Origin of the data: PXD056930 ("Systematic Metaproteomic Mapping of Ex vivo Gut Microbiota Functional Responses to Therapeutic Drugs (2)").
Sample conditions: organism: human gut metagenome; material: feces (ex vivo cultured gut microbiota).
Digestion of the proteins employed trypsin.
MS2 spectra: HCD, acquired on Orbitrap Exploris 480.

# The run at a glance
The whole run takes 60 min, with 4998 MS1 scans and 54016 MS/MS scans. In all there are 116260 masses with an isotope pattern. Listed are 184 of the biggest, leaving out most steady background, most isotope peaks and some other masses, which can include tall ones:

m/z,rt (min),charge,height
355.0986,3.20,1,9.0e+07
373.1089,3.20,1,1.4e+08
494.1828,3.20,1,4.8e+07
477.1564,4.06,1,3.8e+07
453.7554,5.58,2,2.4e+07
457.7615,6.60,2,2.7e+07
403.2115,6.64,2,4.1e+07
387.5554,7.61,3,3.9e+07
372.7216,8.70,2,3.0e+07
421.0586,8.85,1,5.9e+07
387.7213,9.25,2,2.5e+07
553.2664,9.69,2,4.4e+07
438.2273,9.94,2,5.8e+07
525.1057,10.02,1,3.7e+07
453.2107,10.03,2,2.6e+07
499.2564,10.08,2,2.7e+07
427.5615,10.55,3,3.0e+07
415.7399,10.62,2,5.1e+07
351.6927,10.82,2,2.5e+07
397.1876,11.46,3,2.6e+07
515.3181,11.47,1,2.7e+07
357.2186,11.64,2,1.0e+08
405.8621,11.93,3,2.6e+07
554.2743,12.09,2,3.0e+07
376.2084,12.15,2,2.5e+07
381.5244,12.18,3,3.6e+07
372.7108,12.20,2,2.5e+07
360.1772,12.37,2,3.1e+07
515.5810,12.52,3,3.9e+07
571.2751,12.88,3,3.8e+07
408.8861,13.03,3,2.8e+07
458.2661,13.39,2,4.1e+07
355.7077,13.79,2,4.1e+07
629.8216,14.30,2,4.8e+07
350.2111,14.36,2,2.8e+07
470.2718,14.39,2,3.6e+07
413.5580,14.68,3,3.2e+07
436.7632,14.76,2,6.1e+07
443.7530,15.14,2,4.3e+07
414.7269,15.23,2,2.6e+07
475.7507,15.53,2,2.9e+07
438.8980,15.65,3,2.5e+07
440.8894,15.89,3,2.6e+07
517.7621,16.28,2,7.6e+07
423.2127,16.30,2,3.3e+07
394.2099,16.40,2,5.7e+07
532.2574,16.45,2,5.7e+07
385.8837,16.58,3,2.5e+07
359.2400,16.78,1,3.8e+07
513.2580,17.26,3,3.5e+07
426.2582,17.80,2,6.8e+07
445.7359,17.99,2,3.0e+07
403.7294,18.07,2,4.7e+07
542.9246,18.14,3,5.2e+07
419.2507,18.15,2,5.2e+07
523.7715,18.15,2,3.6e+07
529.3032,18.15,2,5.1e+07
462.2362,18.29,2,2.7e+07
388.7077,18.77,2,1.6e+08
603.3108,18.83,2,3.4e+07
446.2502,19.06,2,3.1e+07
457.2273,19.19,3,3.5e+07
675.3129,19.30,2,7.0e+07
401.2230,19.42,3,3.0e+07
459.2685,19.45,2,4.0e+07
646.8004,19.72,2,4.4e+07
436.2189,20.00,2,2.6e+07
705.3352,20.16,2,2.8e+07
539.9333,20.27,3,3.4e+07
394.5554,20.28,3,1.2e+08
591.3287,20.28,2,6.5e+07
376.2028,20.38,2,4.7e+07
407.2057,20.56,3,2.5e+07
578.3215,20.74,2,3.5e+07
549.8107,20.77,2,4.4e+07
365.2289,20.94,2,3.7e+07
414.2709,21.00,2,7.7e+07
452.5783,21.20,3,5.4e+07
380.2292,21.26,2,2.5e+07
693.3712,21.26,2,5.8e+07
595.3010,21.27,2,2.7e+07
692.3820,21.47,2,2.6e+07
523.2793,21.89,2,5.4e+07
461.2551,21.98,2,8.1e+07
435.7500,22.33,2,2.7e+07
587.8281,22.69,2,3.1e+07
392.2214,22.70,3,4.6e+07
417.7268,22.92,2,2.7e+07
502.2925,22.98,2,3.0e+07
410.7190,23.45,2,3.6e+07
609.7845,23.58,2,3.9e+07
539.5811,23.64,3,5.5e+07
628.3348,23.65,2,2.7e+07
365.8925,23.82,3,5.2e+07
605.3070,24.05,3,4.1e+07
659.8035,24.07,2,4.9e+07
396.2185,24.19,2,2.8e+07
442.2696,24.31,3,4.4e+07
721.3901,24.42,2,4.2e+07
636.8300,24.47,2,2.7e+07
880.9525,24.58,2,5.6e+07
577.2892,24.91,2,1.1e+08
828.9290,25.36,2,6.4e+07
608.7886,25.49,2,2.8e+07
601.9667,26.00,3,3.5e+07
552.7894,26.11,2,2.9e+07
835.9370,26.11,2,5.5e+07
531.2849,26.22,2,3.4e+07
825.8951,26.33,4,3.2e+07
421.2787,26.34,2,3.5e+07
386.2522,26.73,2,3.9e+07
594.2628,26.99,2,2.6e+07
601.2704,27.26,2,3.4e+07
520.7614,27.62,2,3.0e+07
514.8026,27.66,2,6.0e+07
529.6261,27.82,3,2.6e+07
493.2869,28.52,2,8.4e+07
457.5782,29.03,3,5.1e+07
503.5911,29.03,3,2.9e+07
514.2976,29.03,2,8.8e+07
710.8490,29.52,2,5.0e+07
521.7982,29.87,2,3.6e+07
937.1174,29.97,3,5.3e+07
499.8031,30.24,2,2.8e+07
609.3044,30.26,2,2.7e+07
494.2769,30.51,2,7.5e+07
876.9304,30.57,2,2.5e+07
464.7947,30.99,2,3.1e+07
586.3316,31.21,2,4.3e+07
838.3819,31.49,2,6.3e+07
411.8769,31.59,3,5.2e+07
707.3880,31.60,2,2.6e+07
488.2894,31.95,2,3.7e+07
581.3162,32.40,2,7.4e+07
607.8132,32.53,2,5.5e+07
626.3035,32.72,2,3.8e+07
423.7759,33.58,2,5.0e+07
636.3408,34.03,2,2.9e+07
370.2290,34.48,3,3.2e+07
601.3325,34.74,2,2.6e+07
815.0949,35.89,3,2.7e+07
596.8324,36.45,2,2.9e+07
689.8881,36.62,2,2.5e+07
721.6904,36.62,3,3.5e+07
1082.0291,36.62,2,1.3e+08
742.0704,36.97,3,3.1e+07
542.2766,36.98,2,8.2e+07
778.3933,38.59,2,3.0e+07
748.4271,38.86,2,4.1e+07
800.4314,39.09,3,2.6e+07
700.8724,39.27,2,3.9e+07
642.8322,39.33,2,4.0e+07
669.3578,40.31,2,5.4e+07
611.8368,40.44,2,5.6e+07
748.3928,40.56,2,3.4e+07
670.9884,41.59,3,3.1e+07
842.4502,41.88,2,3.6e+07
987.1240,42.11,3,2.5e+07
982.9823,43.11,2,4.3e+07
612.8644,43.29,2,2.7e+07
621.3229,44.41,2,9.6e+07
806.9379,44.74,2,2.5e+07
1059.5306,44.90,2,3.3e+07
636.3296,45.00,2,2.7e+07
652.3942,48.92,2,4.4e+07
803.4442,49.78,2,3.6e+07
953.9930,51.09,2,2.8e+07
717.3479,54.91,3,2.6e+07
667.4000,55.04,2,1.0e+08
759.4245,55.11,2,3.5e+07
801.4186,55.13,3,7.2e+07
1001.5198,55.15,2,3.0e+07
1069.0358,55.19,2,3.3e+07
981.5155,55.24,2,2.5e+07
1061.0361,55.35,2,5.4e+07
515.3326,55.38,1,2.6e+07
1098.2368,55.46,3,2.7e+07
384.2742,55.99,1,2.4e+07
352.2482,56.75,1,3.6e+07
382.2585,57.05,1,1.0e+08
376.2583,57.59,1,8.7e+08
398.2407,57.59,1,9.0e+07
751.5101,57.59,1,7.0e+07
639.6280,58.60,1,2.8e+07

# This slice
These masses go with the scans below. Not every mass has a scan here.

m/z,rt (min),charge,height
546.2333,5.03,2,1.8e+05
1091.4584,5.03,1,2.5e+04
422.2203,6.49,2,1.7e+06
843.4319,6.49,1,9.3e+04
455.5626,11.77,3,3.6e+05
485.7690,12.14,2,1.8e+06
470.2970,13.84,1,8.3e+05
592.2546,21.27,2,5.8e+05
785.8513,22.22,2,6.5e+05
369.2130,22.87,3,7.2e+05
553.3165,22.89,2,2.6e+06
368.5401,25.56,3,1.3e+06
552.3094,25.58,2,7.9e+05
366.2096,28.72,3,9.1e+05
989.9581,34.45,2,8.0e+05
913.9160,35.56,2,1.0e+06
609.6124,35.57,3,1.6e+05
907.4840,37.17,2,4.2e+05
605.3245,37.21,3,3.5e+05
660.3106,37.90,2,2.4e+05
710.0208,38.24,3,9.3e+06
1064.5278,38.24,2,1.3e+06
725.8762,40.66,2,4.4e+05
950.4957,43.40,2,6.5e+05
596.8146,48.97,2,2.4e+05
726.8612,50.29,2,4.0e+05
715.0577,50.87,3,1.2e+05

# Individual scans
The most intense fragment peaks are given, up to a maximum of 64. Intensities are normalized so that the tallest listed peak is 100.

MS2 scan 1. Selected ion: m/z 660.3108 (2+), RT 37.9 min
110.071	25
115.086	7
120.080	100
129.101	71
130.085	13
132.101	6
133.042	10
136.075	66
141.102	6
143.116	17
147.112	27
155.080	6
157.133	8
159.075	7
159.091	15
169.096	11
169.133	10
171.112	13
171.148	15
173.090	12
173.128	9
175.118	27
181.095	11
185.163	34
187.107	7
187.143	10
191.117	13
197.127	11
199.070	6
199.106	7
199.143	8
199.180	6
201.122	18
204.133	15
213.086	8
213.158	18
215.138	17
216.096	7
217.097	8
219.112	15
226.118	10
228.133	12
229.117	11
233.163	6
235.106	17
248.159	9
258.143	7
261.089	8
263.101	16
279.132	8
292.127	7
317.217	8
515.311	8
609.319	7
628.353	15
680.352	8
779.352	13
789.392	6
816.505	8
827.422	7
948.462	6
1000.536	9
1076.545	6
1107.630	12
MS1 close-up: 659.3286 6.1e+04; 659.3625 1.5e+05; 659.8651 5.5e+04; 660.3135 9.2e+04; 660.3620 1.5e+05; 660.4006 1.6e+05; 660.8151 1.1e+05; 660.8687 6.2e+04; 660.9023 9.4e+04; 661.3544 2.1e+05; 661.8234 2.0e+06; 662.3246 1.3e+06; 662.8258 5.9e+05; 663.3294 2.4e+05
Explained peaks:
147.112 → y1
204.133 → y2
317.217 → y3
609.319 → y5
680.352 → y6
827.422 → y7
263.101 → b2
129.101 → y1-H2O
130.085 → y1-NH3
187.107 → y2-NH3
235.106 → a2
120.080 → immonium F
136.075 → immonium Y
Potential peptides:
- FDETFAYELGK, 99%

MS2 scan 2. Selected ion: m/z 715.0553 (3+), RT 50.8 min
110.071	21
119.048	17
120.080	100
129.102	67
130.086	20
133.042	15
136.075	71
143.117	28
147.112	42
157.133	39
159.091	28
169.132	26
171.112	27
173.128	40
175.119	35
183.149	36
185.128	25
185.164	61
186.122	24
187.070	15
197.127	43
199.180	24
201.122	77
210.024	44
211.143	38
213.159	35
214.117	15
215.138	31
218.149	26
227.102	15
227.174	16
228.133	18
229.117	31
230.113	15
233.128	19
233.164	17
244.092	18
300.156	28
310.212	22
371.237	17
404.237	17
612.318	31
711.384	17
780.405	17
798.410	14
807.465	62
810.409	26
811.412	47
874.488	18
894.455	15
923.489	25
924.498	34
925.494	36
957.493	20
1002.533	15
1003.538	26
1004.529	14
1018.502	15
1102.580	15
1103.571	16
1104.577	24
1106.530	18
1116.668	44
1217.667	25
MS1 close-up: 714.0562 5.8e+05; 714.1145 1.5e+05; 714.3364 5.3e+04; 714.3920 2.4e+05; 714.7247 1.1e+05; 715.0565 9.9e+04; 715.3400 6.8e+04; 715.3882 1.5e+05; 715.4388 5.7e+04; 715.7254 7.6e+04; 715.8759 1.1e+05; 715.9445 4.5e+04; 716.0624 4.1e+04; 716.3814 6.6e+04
Explained peaks:
175.119 → y1
874.488 → y7
1003.538 → y8
1217.667 → y10
213.159 → b2
957.493 → y16-NH3++
185.164 → a2
Potential peptides:
- LVQQDLTQTLETLDKIER, 90%

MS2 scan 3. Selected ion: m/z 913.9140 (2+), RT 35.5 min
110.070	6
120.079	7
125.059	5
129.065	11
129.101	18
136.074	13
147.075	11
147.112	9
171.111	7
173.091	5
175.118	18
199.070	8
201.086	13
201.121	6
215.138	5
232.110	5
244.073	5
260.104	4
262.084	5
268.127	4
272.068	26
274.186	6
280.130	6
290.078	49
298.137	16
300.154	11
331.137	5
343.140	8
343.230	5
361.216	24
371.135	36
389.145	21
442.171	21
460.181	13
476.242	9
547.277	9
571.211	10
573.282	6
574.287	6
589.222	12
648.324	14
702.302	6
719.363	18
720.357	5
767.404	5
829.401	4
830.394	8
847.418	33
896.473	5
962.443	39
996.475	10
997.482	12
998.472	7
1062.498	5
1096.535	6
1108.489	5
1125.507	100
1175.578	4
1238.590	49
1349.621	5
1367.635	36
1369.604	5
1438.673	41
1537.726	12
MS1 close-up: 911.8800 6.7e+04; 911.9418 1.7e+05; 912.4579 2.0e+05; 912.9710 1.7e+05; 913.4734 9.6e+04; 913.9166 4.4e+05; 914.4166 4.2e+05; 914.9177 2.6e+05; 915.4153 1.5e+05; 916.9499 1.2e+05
Explained peaks:
175.118 → y1
274.186 → y2
361.216 → y3
476.242 → y4
547.277 → y5
648.324 → y6
719.363 → y7
847.418 → y8
962.443 → y9
1125.507 → y10
1238.590 → y11
1367.635 → y12
1438.673 → y13
1537.726 → y14
290.078 → b2
389.145 → b3
460.181 → b4
589.222 → b5
702.302 → b6
829.401 → y8-H2O
830.394 → y8-NH3
1108.489 → y10-NH3
1349.621 → y12-H2O
272.068 → b2-H2O
371.135 → b3-H2O
442.171 → b4-H2O
571.211 → b5-H2O
262.084 → a2
171.111 → int VA
173.091 → int AT
201.086 → int AE
232.110 → int C(+57.02)V-CO
260.104 → int C(+57.02)V
300.154 → int VAE
136.074 → immonium Y
Potential peptides:
- EC(+57.02)VAEIYDQATADSVR, 99%

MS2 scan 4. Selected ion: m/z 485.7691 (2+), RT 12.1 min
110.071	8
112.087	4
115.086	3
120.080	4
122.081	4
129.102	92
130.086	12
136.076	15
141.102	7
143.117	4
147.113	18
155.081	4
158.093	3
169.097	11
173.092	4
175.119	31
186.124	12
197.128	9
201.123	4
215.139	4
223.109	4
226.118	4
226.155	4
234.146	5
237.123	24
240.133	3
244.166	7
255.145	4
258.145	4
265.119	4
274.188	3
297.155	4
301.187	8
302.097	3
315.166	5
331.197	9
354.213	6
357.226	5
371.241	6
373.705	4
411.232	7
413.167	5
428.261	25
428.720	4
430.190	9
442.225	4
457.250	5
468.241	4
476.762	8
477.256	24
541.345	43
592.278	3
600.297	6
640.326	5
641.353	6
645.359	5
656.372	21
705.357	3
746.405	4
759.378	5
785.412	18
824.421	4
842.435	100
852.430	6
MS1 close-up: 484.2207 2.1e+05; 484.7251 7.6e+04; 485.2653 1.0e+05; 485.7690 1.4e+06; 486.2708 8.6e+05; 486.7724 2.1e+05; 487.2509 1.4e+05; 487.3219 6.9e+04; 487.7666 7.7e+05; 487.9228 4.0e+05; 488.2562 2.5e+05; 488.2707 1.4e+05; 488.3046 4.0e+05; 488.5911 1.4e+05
Explained peaks:
175.119 → y1
274.188 → y2
371.241 → y3
428.261 → y4
541.345 → y5
656.372 → y6
785.412 → y7
842.435 → y8
186.124 → b2
315.166 → b3
430.190 → b4
600.297 → b6
158.093 → y1-NH3
354.213 → y3-NH3
411.232 → y4-NH3
824.421 → y8-H2O
169.097 → b2-NH3
297.155 → b3-H2O
413.167 → b4-NH3
476.762 → precursor-H2O++
477.256 → precursor-NH3++
155.081 → int GP
197.128 → int PV
302.097 → int GED
112.087 → immonium R-NH3
Potential peptides:
- KGEDLGPVR, 99%

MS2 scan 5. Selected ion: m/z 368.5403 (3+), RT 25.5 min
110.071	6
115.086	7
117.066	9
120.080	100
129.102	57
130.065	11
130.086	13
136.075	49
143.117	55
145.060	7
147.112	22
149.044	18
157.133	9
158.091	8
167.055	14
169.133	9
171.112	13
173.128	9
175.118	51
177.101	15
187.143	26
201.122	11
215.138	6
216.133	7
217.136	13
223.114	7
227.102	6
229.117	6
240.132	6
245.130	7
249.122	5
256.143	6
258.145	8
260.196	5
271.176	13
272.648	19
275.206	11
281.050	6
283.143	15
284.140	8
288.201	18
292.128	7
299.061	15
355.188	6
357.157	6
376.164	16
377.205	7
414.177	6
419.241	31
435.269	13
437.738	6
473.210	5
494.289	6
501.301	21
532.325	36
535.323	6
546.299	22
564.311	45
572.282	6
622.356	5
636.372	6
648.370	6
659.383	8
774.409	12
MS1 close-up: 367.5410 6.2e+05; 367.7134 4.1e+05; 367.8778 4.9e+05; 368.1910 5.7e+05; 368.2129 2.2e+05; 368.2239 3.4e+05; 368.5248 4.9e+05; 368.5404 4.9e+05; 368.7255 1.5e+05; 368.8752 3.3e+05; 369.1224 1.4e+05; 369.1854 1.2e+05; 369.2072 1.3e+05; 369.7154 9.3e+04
Explained peaks:
175.118 → y1
288.201 → y2
419.241 → y3
532.325 → y4
216.133 → b2
376.164 → b3
572.282 → b5
158.091 → y1-NH3
271.176 → y2-NH3
Potential peptides:
- SKC(+57.02)PVLMLR, 99%

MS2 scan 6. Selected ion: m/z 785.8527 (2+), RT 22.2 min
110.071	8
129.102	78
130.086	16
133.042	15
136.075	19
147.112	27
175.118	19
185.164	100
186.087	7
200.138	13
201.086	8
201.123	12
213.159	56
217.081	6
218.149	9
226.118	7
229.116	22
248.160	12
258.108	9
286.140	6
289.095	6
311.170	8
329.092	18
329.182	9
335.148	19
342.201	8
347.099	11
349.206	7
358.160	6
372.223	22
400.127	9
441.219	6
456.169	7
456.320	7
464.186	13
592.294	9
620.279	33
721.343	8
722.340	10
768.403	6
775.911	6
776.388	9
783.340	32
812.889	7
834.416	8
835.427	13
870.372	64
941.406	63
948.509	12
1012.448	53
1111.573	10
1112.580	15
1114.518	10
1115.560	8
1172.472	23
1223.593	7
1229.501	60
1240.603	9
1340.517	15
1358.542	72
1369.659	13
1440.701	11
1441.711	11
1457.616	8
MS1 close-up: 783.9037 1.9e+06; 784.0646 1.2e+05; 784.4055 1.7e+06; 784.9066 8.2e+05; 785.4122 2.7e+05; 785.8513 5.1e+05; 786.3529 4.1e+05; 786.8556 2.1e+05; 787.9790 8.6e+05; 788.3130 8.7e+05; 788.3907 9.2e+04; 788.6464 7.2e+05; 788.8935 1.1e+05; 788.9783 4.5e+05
Explained peaks:
175.118 → y1
335.148 → y2
464.186 → y3
620.279 → y5
783.340 → y6
870.372 → y7
941.406 → y8
1012.448 → y9
1172.472 → y10
1229.501 → y11
1358.542 → y12
1457.616 → y13
213.159 → b2
342.201 → b3
1340.517 → y12-H2O
185.164 → a2
201.123 → int VE-CO
229.116 → int VE
286.140 → int VEG
289.095 → int GC(+57.02)A
329.092 → int EGC(+57.02)-H2O
347.099 → int EGC(+57.02)
133.042 → immonium C(cam)
136.075 → immonium Y
Potential peptides:
- IVEGC(+57.02)AASYGVEC(+57.02)R, 99%

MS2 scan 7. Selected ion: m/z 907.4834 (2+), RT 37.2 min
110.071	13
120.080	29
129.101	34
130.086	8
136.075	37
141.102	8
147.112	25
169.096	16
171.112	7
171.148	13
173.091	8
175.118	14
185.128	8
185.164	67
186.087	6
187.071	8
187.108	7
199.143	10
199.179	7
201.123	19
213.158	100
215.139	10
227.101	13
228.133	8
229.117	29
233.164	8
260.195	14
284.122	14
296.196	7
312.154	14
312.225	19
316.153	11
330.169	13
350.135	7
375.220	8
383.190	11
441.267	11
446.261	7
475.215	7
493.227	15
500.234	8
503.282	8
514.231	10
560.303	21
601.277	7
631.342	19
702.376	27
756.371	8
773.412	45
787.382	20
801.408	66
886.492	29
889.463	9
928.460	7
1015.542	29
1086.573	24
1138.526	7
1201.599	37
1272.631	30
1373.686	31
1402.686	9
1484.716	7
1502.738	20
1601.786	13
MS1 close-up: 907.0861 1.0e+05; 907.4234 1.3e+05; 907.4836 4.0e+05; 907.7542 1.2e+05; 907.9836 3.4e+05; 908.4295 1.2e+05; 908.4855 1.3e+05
Explained peaks:
147.112 → y1
260.195 → y2
375.220 → y3
446.261 → y4
560.303 → y5
631.342 → y6
702.376 → y7
773.412 → y8
886.492 → y9
1015.542 → y10
1086.573 → y11
1201.599 → y12
1272.631 → y13
1373.686 → y14
1502.738 → y15
1601.786 → y16
801.408 → y16++
213.158 → b2
312.225 → b3
441.267 → b4
928.460 → b9
129.101 → y1-H2O
130.086 → y1-NH3
756.371 → y8-NH3
1484.716 → y15-H2O
185.164 → a2
171.148 → int VV-CO
173.091 → int TA
185.128 → int IA
186.087 → int AN
187.071 → int AD
199.143 → int VV
201.123 → int VE-CO
229.117 → int VE
Potential peptides:
- IVVETADAEIAAANADIK, 99%

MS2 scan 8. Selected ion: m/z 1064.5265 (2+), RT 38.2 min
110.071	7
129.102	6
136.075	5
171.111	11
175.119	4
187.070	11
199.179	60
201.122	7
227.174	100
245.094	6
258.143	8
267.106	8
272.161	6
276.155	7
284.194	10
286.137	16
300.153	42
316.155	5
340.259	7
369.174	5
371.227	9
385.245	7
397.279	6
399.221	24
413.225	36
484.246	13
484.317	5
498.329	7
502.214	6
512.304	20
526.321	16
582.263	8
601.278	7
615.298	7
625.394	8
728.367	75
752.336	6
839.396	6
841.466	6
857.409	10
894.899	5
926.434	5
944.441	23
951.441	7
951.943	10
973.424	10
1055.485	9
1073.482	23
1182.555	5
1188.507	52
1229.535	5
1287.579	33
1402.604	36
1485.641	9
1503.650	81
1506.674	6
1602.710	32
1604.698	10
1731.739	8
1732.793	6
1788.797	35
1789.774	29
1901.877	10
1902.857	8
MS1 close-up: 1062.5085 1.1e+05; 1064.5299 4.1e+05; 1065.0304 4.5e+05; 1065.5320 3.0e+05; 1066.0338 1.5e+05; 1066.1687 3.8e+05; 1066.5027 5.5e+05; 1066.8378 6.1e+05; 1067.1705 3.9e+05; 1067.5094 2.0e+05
Explained peaks:
276.155 → y2
484.246 → y4
728.367 → y6
857.409 → y7
944.441 → y8
1073.482 → y9
1188.507 → y10
1287.579 → y11
1402.604 → y12
1503.650 → y13
752.336 → y13++
1602.710 → y14
1731.739 → y15
1788.797 → y16
894.899 → y16++
1901.877 → y17
951.441 → y17++
227.174 → b2
340.259 → b3
397.279 → b4
526.321 → b5
625.394 → b6
841.466 → b8
129.102 → y1-H2O
258.143 → y2-H2O
839.396 → y7-H2O
926.434 → y8-H2O
1055.485 → y9-H2O
1485.641 → y13-H2O
199.179 → a2
498.329 → a5
171.111 → int IG
187.070 → int GE
201.122 → int VT
267.106 → int HE
284.194 → int LIG
286.137 → int GEV
300.153 → int IGE
399.221 → int IGEV
582.263 → int PFAHE
110.071 → immonium H
951.943 → y17++ isotope
Potential peptides:
- ILIGEVTN(+0.98)VDESEPFAHEK, 99%

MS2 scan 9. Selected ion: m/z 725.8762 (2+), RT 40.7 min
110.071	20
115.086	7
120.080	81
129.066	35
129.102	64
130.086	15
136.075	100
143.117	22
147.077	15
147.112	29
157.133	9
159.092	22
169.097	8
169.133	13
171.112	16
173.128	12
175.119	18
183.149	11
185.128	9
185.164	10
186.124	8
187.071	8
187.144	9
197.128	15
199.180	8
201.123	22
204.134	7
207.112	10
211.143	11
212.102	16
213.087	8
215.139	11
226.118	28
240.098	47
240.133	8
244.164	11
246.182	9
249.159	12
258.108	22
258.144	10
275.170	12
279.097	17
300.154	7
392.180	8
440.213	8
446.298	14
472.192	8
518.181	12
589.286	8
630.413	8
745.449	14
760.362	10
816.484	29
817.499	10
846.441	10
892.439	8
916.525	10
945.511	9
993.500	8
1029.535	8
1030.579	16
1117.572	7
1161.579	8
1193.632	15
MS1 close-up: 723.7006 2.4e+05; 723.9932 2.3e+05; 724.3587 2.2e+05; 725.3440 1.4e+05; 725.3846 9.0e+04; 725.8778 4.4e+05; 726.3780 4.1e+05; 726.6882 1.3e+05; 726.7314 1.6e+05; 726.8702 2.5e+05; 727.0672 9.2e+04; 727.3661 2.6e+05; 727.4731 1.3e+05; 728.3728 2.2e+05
Explained peaks:
147.112 → y1
246.182 → y2
446.298 → y4
630.413 → y6
745.449 → y7
816.484 → y8
1030.579 → y10
1193.632 → y11
258.108 → b2
129.102 → y1-H2O
130.086 → y1-NH3
240.098 → b2-H2O
518.181 → b4-H2O
300.154 → int DAI
136.075 → immonium Y
Potential peptides:
- EQYDVADAISIVK, 99%

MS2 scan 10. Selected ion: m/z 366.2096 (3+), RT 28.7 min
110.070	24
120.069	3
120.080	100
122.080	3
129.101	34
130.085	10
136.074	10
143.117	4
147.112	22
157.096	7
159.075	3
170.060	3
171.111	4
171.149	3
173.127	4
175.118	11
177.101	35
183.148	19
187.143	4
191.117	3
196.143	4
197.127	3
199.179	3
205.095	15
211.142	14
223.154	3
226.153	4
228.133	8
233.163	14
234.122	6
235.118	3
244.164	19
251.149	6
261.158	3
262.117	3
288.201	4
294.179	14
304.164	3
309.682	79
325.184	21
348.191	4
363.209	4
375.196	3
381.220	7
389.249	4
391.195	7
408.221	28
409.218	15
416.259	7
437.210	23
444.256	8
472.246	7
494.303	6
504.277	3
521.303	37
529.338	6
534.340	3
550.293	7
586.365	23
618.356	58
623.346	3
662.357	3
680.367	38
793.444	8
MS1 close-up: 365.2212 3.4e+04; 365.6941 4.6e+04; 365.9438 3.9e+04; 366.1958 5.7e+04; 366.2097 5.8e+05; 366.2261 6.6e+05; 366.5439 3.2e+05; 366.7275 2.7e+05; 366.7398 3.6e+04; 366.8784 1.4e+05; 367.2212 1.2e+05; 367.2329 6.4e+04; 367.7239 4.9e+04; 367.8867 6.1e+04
Explained peaks:
147.112 → y1
244.164 → y2
381.220 → y3
191.117 → y3++
494.303 → y4
623.346 → y5
680.367 → y6
793.444 → y7
157.096 → b2
304.164 → b3
130.085 → y1-NH3
226.153 → y2-H2O
363.209 → y3-H2O
662.357 → y6-H2O
129.101 → a2
437.210 → int GELH
110.070 → immonium H
120.080 → immonium F
Potential peptides:
- VGFIGELHPK, 99%

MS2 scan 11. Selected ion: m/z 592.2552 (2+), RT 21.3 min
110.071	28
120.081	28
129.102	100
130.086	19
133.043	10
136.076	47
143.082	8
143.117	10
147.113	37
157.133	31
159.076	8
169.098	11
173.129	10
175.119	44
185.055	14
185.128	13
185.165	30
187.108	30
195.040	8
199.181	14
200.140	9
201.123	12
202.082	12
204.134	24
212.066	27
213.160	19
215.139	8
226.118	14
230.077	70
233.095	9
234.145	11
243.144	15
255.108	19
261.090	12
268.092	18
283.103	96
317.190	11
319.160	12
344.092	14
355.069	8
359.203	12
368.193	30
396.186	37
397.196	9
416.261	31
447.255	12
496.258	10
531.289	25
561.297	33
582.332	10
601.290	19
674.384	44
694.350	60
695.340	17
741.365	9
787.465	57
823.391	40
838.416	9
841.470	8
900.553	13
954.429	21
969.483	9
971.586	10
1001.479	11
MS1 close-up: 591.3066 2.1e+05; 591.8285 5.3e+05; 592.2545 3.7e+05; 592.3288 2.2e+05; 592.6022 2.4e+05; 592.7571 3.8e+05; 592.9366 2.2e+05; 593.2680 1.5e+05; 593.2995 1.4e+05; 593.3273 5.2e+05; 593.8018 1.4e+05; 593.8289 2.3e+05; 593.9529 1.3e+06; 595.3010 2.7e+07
Explained peaks:
175.119 → y1
317.190 → y3
416.261 → y4
531.289 → y5
694.350 → y6
823.391 → y7
954.429 → y8
230.077 → b2
212.066 → b2-H2O
344.092 → b3-NH3
202.082 → a2
136.076 → immonium Y
Potential peptides:
- DNMEYDVAAR, 99%

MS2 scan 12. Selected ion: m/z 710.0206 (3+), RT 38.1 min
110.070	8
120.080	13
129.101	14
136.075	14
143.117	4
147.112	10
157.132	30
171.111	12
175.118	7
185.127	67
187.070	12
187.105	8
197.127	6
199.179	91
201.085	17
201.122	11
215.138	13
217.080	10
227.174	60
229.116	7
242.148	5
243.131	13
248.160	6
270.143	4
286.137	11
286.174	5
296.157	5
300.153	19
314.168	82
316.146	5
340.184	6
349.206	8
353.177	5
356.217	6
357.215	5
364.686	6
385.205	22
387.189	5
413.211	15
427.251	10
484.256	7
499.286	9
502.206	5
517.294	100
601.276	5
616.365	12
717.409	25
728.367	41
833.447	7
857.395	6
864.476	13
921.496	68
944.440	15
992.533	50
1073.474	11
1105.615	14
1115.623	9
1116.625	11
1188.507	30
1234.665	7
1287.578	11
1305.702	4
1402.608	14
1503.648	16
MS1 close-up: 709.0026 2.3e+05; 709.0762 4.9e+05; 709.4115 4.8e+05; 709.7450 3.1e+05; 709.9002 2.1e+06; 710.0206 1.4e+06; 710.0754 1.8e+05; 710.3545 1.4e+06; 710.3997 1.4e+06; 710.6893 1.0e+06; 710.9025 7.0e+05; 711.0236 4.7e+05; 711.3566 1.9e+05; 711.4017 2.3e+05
Same neutral mass as scan 8, in a different charge state and at about the same time. The peaks in common include scan 8's b2, y6, y8, y9, y10, y11, y12 and y13.
Explained peaks:
147.112 → y1
413.211 → y3
728.367 → y6
364.686 → y6++
944.440 → y8
1073.474 → y9
1188.507 → y10
1287.578 → y11
1402.608 → y12
1503.648 → y13
227.174 → b2
129.101 → y1-H2O
199.179 → a2
286.137 → int GEV
300.153 → int IGE
316.146 → int VTN(+0.98)
110.070 → immonium H
120.080 → immonium F
Potential peptides:
- ILIGEVTN(+0.98)VDESEPFAHEK, 98%

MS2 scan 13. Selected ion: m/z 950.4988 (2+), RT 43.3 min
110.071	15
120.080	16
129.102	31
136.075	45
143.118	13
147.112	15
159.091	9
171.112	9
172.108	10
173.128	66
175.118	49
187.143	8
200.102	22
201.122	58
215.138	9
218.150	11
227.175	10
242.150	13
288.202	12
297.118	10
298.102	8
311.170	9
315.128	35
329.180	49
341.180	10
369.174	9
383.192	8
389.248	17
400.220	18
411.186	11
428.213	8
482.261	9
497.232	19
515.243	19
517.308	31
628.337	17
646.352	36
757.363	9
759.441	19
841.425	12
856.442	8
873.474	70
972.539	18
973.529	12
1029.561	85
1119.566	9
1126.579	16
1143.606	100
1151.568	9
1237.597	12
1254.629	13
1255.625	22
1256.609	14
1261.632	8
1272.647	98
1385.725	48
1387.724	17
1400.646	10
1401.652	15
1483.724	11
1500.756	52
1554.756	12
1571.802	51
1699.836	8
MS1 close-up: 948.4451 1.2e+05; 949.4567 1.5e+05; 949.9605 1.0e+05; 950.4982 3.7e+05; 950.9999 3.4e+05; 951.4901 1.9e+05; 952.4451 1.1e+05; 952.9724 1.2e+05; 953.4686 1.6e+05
Explained peaks:
175.118 → y1
288.202 → y2
389.248 → y3
517.308 → y4
646.352 → y5
759.441 → y6
873.474 → y7
972.539 → y8
1029.561 → y9
1143.606 → y10
1272.647 → y11
1385.725 → y12
1500.756 → y13
1571.802 → y14
1699.836 → y15
201.122 → b2
329.180 → b3
400.220 → b4
515.243 → b5
628.337 → b6
757.363 → b7
1254.629 → b12
856.442 → y7-NH3
1126.579 → y10-NH3
1255.625 → y11-NH3
1483.724 → y13-NH3
1554.756 → y14-NH3
841.425 → y15-H2O++
311.170 → b3-H2O
383.192 → b4-NH3
497.232 → b5-H2O
1237.597 → b12-NH3
173.128 → a2
172.108 → int QA-CO
187.143 → int TI-CO
200.102 → int QA
215.138 → int TI
242.150 → int LQ
315.128 → int QAD
428.213 → int LQAD
Potential peptides:
- SLQADLENGVNLEQTIR, 99%

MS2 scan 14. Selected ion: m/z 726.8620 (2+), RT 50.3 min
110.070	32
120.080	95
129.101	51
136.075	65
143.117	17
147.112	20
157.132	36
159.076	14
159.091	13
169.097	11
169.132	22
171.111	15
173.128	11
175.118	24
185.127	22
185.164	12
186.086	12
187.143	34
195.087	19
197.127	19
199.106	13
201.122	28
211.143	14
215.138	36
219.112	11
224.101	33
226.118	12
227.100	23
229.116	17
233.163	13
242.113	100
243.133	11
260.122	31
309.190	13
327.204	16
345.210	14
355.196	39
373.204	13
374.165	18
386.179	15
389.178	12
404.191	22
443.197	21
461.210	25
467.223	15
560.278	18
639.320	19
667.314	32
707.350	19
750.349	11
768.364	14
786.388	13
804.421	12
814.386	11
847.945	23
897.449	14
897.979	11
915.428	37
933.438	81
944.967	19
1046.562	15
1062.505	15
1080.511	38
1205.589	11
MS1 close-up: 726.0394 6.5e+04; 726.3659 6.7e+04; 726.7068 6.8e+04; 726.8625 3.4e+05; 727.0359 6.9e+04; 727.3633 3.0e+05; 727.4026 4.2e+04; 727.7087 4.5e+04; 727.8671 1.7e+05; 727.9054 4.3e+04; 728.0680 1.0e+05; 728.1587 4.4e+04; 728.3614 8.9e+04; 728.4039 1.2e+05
Explained peaks:
404.191 → y3
461.210 → y4
560.278 → y5
707.350 → y6
933.438 → y8
467.223 → y8++
1080.511 → y9
159.076 → b2
260.122 → b3
373.204 → b4
386.179 → y3-H2O
443.197 → y4-H2O
915.428 → y8-H2O
1062.505 → y9-H2O
242.113 → b3-H2O
355.196 → b4-H2O
345.210 → a4
187.143 → int TI-CO
195.087 → int GH
197.127 → int TI-H2O
199.106 → int PE-CO
215.138 → int TI
227.100 → int PE
374.165 → int FPE
667.314 → int PEFVGH
110.070 → immonium H
120.080 → immonium F
Potential peptides:
- ASTIFPEFVGHTF, 99%

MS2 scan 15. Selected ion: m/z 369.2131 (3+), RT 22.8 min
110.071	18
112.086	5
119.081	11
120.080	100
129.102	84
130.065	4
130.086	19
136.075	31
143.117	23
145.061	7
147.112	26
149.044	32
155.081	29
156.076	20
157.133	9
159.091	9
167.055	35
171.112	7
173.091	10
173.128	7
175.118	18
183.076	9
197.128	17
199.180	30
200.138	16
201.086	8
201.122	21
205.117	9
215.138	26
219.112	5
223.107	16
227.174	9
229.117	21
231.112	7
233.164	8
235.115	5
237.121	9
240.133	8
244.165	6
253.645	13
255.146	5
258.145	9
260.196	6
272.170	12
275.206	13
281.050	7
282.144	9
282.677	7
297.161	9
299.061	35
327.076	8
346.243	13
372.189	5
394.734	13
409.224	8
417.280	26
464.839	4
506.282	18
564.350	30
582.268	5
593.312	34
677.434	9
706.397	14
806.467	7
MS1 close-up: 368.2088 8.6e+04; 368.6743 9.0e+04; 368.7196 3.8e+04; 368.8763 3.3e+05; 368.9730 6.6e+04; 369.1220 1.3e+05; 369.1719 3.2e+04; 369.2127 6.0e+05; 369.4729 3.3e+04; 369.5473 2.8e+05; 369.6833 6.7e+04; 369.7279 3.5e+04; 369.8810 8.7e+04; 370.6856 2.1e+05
Explained peaks:
147.112 → y1
275.206 → y2
346.243 → y3
417.280 → y4
564.350 → y5
282.677 → y5++
677.434 → y6
806.467 → y7
201.086 → b2
129.102 → y1-H2O
130.086 → y1-NH3
394.734 → y7-H2O++
183.076 → b2-H2O
282.144 → b3-H2O
173.091 → a2
120.080 → immonium F
Potential peptides:
- EAVEIFAAKK, 99%

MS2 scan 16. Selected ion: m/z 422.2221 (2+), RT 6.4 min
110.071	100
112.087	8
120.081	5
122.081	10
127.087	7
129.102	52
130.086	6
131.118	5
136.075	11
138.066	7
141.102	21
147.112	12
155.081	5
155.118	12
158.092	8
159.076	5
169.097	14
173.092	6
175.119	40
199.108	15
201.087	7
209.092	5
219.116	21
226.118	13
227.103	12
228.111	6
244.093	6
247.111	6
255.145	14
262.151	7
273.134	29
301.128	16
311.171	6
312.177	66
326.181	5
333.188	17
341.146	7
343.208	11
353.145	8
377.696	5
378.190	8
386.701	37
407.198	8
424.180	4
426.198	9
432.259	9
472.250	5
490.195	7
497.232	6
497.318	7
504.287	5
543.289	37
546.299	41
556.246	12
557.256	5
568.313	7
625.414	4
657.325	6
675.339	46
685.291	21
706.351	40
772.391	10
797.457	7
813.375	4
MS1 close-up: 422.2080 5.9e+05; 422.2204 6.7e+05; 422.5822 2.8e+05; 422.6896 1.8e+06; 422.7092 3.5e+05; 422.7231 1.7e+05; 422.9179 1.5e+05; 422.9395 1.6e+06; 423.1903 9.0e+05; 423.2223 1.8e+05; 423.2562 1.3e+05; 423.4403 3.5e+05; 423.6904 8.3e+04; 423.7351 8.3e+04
Explained peaks:
175.119 → y1
262.151 → y2
333.188 → y3
432.259 → y4
546.299 → y5
675.339 → y6
772.391 → y7
386.701 → y7++
169.097 → b2
158.092 → y1-NH3
657.325 → y6-H2O
377.696 → y7-H2O++
378.190 → y7-NH3++
141.102 → a2
341.146 → int PEN
112.087 → immonium R-NH3
Potential peptides:
- APENVASR, 90%

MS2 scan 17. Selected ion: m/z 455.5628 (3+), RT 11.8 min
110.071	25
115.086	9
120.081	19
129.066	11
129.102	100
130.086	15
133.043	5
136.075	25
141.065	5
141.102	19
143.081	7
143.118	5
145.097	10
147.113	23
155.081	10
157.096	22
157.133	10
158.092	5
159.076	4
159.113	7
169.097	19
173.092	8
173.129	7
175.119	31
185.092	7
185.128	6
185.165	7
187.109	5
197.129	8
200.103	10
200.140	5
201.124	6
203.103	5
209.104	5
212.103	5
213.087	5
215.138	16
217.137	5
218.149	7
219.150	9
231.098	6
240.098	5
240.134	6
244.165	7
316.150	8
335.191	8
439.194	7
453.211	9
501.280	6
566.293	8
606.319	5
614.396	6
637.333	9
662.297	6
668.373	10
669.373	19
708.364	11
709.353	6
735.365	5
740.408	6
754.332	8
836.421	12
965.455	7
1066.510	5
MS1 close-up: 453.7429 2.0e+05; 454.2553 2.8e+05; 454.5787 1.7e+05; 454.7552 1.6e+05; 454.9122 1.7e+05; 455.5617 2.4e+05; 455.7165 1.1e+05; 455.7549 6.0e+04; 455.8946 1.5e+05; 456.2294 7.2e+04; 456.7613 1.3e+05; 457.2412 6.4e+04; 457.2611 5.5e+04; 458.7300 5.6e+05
Explained peaks:
147.113 → y1
218.149 → y2
606.319 → y5
735.365 → y6
836.421 → y7
965.455 → y8
1066.510 → y9
157.096 → b2
130.086 → y1-NH3
201.124 → y2-NH3
129.102 → a2
200.140 → a3
200.103 → int GAA
Potential peptides:
- VGAATETEMKEAK, 99%

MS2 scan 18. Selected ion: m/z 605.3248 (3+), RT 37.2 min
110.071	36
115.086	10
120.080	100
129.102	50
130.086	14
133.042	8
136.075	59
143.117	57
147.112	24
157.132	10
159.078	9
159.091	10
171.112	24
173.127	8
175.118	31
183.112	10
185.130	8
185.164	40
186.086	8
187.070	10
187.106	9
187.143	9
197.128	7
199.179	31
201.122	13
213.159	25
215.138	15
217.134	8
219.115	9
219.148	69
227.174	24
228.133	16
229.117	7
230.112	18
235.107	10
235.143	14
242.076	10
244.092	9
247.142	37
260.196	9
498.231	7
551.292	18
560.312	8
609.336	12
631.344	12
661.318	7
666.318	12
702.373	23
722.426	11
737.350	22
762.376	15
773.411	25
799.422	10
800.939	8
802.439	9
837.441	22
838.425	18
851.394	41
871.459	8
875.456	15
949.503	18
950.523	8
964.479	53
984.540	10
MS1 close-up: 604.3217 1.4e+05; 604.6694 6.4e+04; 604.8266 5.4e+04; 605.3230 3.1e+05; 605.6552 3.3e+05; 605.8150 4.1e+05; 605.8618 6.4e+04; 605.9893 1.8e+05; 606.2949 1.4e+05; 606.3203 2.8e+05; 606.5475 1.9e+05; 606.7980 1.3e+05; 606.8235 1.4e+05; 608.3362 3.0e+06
Same neutral mass as scan 7, in a different charge state and at about the same time. Recurring here: scan 7's b2, y1, y2, y5, y6, y7 and y8.
Explained peaks:
147.112 → y1
260.196 → y2
560.312 → y5
631.344 → y6
702.373 → y7
773.411 → y8
213.159 → b2
799.422 → b8
129.102 → y1-H2O
130.086 → y1-NH3
185.164 → a2
Potential peptides:
- IVVETADAEIAAANADIK, 90%

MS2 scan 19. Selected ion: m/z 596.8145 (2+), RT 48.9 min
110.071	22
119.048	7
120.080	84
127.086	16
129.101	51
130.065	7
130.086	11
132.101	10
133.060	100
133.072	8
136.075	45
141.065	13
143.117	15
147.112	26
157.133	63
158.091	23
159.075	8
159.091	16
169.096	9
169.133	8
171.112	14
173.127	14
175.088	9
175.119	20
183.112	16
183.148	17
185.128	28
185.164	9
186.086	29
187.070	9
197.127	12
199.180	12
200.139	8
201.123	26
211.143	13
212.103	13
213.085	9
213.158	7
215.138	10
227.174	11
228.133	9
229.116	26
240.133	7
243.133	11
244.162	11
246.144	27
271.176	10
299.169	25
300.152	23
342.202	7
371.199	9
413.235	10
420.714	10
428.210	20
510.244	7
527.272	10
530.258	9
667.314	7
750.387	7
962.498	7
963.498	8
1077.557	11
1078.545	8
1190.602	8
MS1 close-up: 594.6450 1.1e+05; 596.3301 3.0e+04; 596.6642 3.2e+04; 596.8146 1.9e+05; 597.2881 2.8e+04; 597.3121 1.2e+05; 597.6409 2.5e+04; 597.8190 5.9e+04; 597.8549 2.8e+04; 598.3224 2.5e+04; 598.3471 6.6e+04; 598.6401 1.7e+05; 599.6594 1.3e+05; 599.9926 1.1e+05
Explained peaks:
133.060 → y1
246.144 → y2
186.086 → b2
299.169 → b3
428.210 → b4
527.272 → b5
228.133 → y2-H2O
229.116 → y2-NH3
300.152 → y3-NH3
158.091 → a2
271.176 → a3
342.202 → int LEV
413.235 → int ALEV
120.080 → immonium F
Potential peptides:
- NALEVFTTALN, 99%

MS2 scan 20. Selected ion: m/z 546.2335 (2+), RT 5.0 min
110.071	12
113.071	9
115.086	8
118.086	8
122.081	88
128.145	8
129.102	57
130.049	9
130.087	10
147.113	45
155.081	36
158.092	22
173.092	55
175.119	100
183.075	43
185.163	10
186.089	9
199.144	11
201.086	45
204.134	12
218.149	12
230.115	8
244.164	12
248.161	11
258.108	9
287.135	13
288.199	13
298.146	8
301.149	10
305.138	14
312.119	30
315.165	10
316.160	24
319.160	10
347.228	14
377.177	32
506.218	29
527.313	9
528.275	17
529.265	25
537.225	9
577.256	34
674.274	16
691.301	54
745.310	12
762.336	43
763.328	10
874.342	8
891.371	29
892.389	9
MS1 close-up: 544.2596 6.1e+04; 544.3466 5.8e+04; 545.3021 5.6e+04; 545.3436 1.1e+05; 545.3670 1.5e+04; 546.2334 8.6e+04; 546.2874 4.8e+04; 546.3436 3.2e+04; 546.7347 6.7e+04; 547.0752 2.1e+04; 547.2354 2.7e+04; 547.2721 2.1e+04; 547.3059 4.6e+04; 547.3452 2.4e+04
Explained peaks:
175.119 → y1
377.177 → y3
506.218 → y4
577.256 → y5
691.301 → y6
762.336 → y7
891.371 → y8
201.086 → b2
158.092 → y1-NH3
674.274 → y6-NH3
745.310 → y7-NH3
874.342 → y8-NH3
183.075 → b2-H2O
312.119 → b3-H2O
173.092 → a2
537.225 → precursor-H2O++
186.089 → int AN
Potential peptides:
- EAEANAESDR, 99%

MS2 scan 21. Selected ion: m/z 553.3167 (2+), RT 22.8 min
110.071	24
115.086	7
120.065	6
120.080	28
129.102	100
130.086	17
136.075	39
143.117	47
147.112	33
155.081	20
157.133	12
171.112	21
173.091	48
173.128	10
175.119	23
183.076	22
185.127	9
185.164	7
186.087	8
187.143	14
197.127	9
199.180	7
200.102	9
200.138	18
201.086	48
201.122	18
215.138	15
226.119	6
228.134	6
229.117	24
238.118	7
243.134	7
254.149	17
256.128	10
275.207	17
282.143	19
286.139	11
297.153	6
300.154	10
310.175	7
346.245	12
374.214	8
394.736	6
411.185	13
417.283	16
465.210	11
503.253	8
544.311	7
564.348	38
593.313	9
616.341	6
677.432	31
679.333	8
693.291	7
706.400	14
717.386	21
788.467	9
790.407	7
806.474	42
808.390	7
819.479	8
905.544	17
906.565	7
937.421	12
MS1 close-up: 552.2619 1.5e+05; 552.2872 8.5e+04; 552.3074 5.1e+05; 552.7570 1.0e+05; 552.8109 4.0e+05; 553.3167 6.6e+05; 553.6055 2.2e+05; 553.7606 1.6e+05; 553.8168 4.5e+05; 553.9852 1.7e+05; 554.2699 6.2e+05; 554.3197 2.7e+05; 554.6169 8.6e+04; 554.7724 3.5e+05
The same neutral mass as scan 15, in a different charge state and at about the same time. Shared peaks include that scan's b2, y1, y2, y3, y4, y5, y6 and y7.
Explained peaks:
147.112 → y1
275.207 → y2
346.245 → y3
417.283 → y4
564.348 → y5
677.432 → y6
806.474 → y7
905.544 → y8
201.086 → b2
300.154 → b3
129.102 → y1-H2O
130.086 → y1-NH3
788.467 → y7-H2O
394.736 → y7-H2O++
183.076 → b2-H2O
282.143 → b3-H2O
411.185 → b4-H2O
173.091 → a2
544.311 → precursor-H2O++
120.080 → immonium F
Potential peptides:
- EAVEIFAAKK, 99%

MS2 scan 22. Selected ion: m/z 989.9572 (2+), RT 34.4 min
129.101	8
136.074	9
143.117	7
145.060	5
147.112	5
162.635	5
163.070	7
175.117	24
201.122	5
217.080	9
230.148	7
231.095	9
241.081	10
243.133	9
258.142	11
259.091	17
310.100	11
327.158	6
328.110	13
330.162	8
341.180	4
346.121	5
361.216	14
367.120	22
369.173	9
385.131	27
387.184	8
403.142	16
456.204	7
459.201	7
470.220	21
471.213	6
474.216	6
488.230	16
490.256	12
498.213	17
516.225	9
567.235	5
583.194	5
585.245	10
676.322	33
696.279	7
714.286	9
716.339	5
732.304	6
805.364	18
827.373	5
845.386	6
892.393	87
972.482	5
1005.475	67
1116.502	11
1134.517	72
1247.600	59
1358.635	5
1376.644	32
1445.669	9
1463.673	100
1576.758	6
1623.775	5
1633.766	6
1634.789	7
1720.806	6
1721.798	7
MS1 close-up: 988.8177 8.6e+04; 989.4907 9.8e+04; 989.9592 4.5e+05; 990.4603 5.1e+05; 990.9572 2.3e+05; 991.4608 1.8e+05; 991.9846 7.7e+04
Explained peaks:
175.117 → y1
361.216 → y3
490.256 → y4
676.322 → y6
805.364 → y7
892.393 → y8
1005.475 → y9
1134.517 → y10
1247.600 → y11
1376.644 → y12
1463.673 → y13
1576.758 → y14
1633.766 → y15
1720.806 → y16
259.091 → b2
346.121 → b3
403.142 → b4
516.225 → b5
732.304 → b7
845.386 → b8
1116.502 → y10-H2O
1358.635 → y12-H2O
1445.669 → y13-H2O
241.081 → b2-H2O
328.110 → b3-H2O
385.131 → b4-H2O
498.213 → b5-H2O
585.245 → b6-H2O
714.286 → b7-H2O
827.373 → b8-H2O
231.095 → a2
488.230 → a5
145.060 → int SG
201.122 → int IS
217.080 → int ES
243.133 → int EL
258.142 → int SGI
330.162 → int ISE
387.184 → int ESGI
459.201 → int SELE
1721.798 → y16 isotope
Potential peptides:
- EESGISELEISEGEESVR, 99%

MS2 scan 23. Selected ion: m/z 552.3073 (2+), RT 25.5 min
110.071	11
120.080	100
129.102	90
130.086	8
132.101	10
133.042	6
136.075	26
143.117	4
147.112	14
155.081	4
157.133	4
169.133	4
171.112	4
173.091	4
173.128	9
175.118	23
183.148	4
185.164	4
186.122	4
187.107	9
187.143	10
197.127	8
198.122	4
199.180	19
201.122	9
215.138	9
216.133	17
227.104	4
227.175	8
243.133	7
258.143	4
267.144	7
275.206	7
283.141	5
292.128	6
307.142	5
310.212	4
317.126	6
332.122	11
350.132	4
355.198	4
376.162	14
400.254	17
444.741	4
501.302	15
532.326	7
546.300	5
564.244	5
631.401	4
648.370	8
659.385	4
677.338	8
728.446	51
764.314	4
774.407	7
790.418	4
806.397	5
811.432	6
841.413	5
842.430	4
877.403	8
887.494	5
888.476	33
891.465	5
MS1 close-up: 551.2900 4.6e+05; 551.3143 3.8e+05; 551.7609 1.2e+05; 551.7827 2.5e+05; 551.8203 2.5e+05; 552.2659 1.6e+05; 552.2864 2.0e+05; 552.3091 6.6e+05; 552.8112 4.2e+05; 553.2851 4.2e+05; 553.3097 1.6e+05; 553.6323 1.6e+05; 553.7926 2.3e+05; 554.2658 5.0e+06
The same neutral mass as scan 5, in a different charge state and at about the same time. Recurring here: that scan's b2, b3, y1 and y4.
Explained peaks:
175.118 → y1
532.326 → y4
728.446 → y6
888.476 → y7
444.741 → y7++
216.133 → b2
376.162 → b3
198.122 → b2-H2O
310.212 → int PVL
133.042 → immonium C(cam)
Potential peptides:
- SKC(+57.02)PVLMLR, 99%

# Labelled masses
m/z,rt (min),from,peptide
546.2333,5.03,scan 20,EAEANAESDR
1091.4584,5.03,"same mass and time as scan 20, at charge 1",EAEANAESDR
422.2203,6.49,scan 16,APENVASR
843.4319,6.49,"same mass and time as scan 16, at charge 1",APENVASR
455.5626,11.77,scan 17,VGAATETEMKEAK
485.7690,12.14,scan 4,KGEDLGPVR
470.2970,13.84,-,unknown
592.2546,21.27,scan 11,DNMEYDVAAR
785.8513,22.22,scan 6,IVEGC(+57.02)AASYGVEC(+57.02)R
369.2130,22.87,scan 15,EAVEIFAAKK
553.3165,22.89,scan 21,EAVEIFAAKK
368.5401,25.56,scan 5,SKC(+57.02)PVLMLR
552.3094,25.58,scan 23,SKC(+57.02)PVLMLR
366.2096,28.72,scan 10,VGFIGELHPK
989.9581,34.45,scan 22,EESGISELEISEGEESVR
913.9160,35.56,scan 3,EC(+57.02)VAEIYDQATADSVR
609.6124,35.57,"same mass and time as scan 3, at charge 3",EC(+57.02)VAEIYDQATADSVR
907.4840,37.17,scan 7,IVVETADAEIAAANADIK
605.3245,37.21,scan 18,IVVETADAEIAAANADIK
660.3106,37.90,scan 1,FDETFAYELGK
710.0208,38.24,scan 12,ILIGEVTN(+0.98)VDESEPFAHEK
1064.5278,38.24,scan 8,ILIGEVTN(+0.98)VDESEPFAHEK
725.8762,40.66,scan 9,EQYDVADAISIVK
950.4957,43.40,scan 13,SLQADLENGVNLEQTIR
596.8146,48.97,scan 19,NALEVFTTALN
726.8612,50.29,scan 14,ASTIFPEFVGHTF
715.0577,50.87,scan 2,LVQQDLTQTLETLDKIER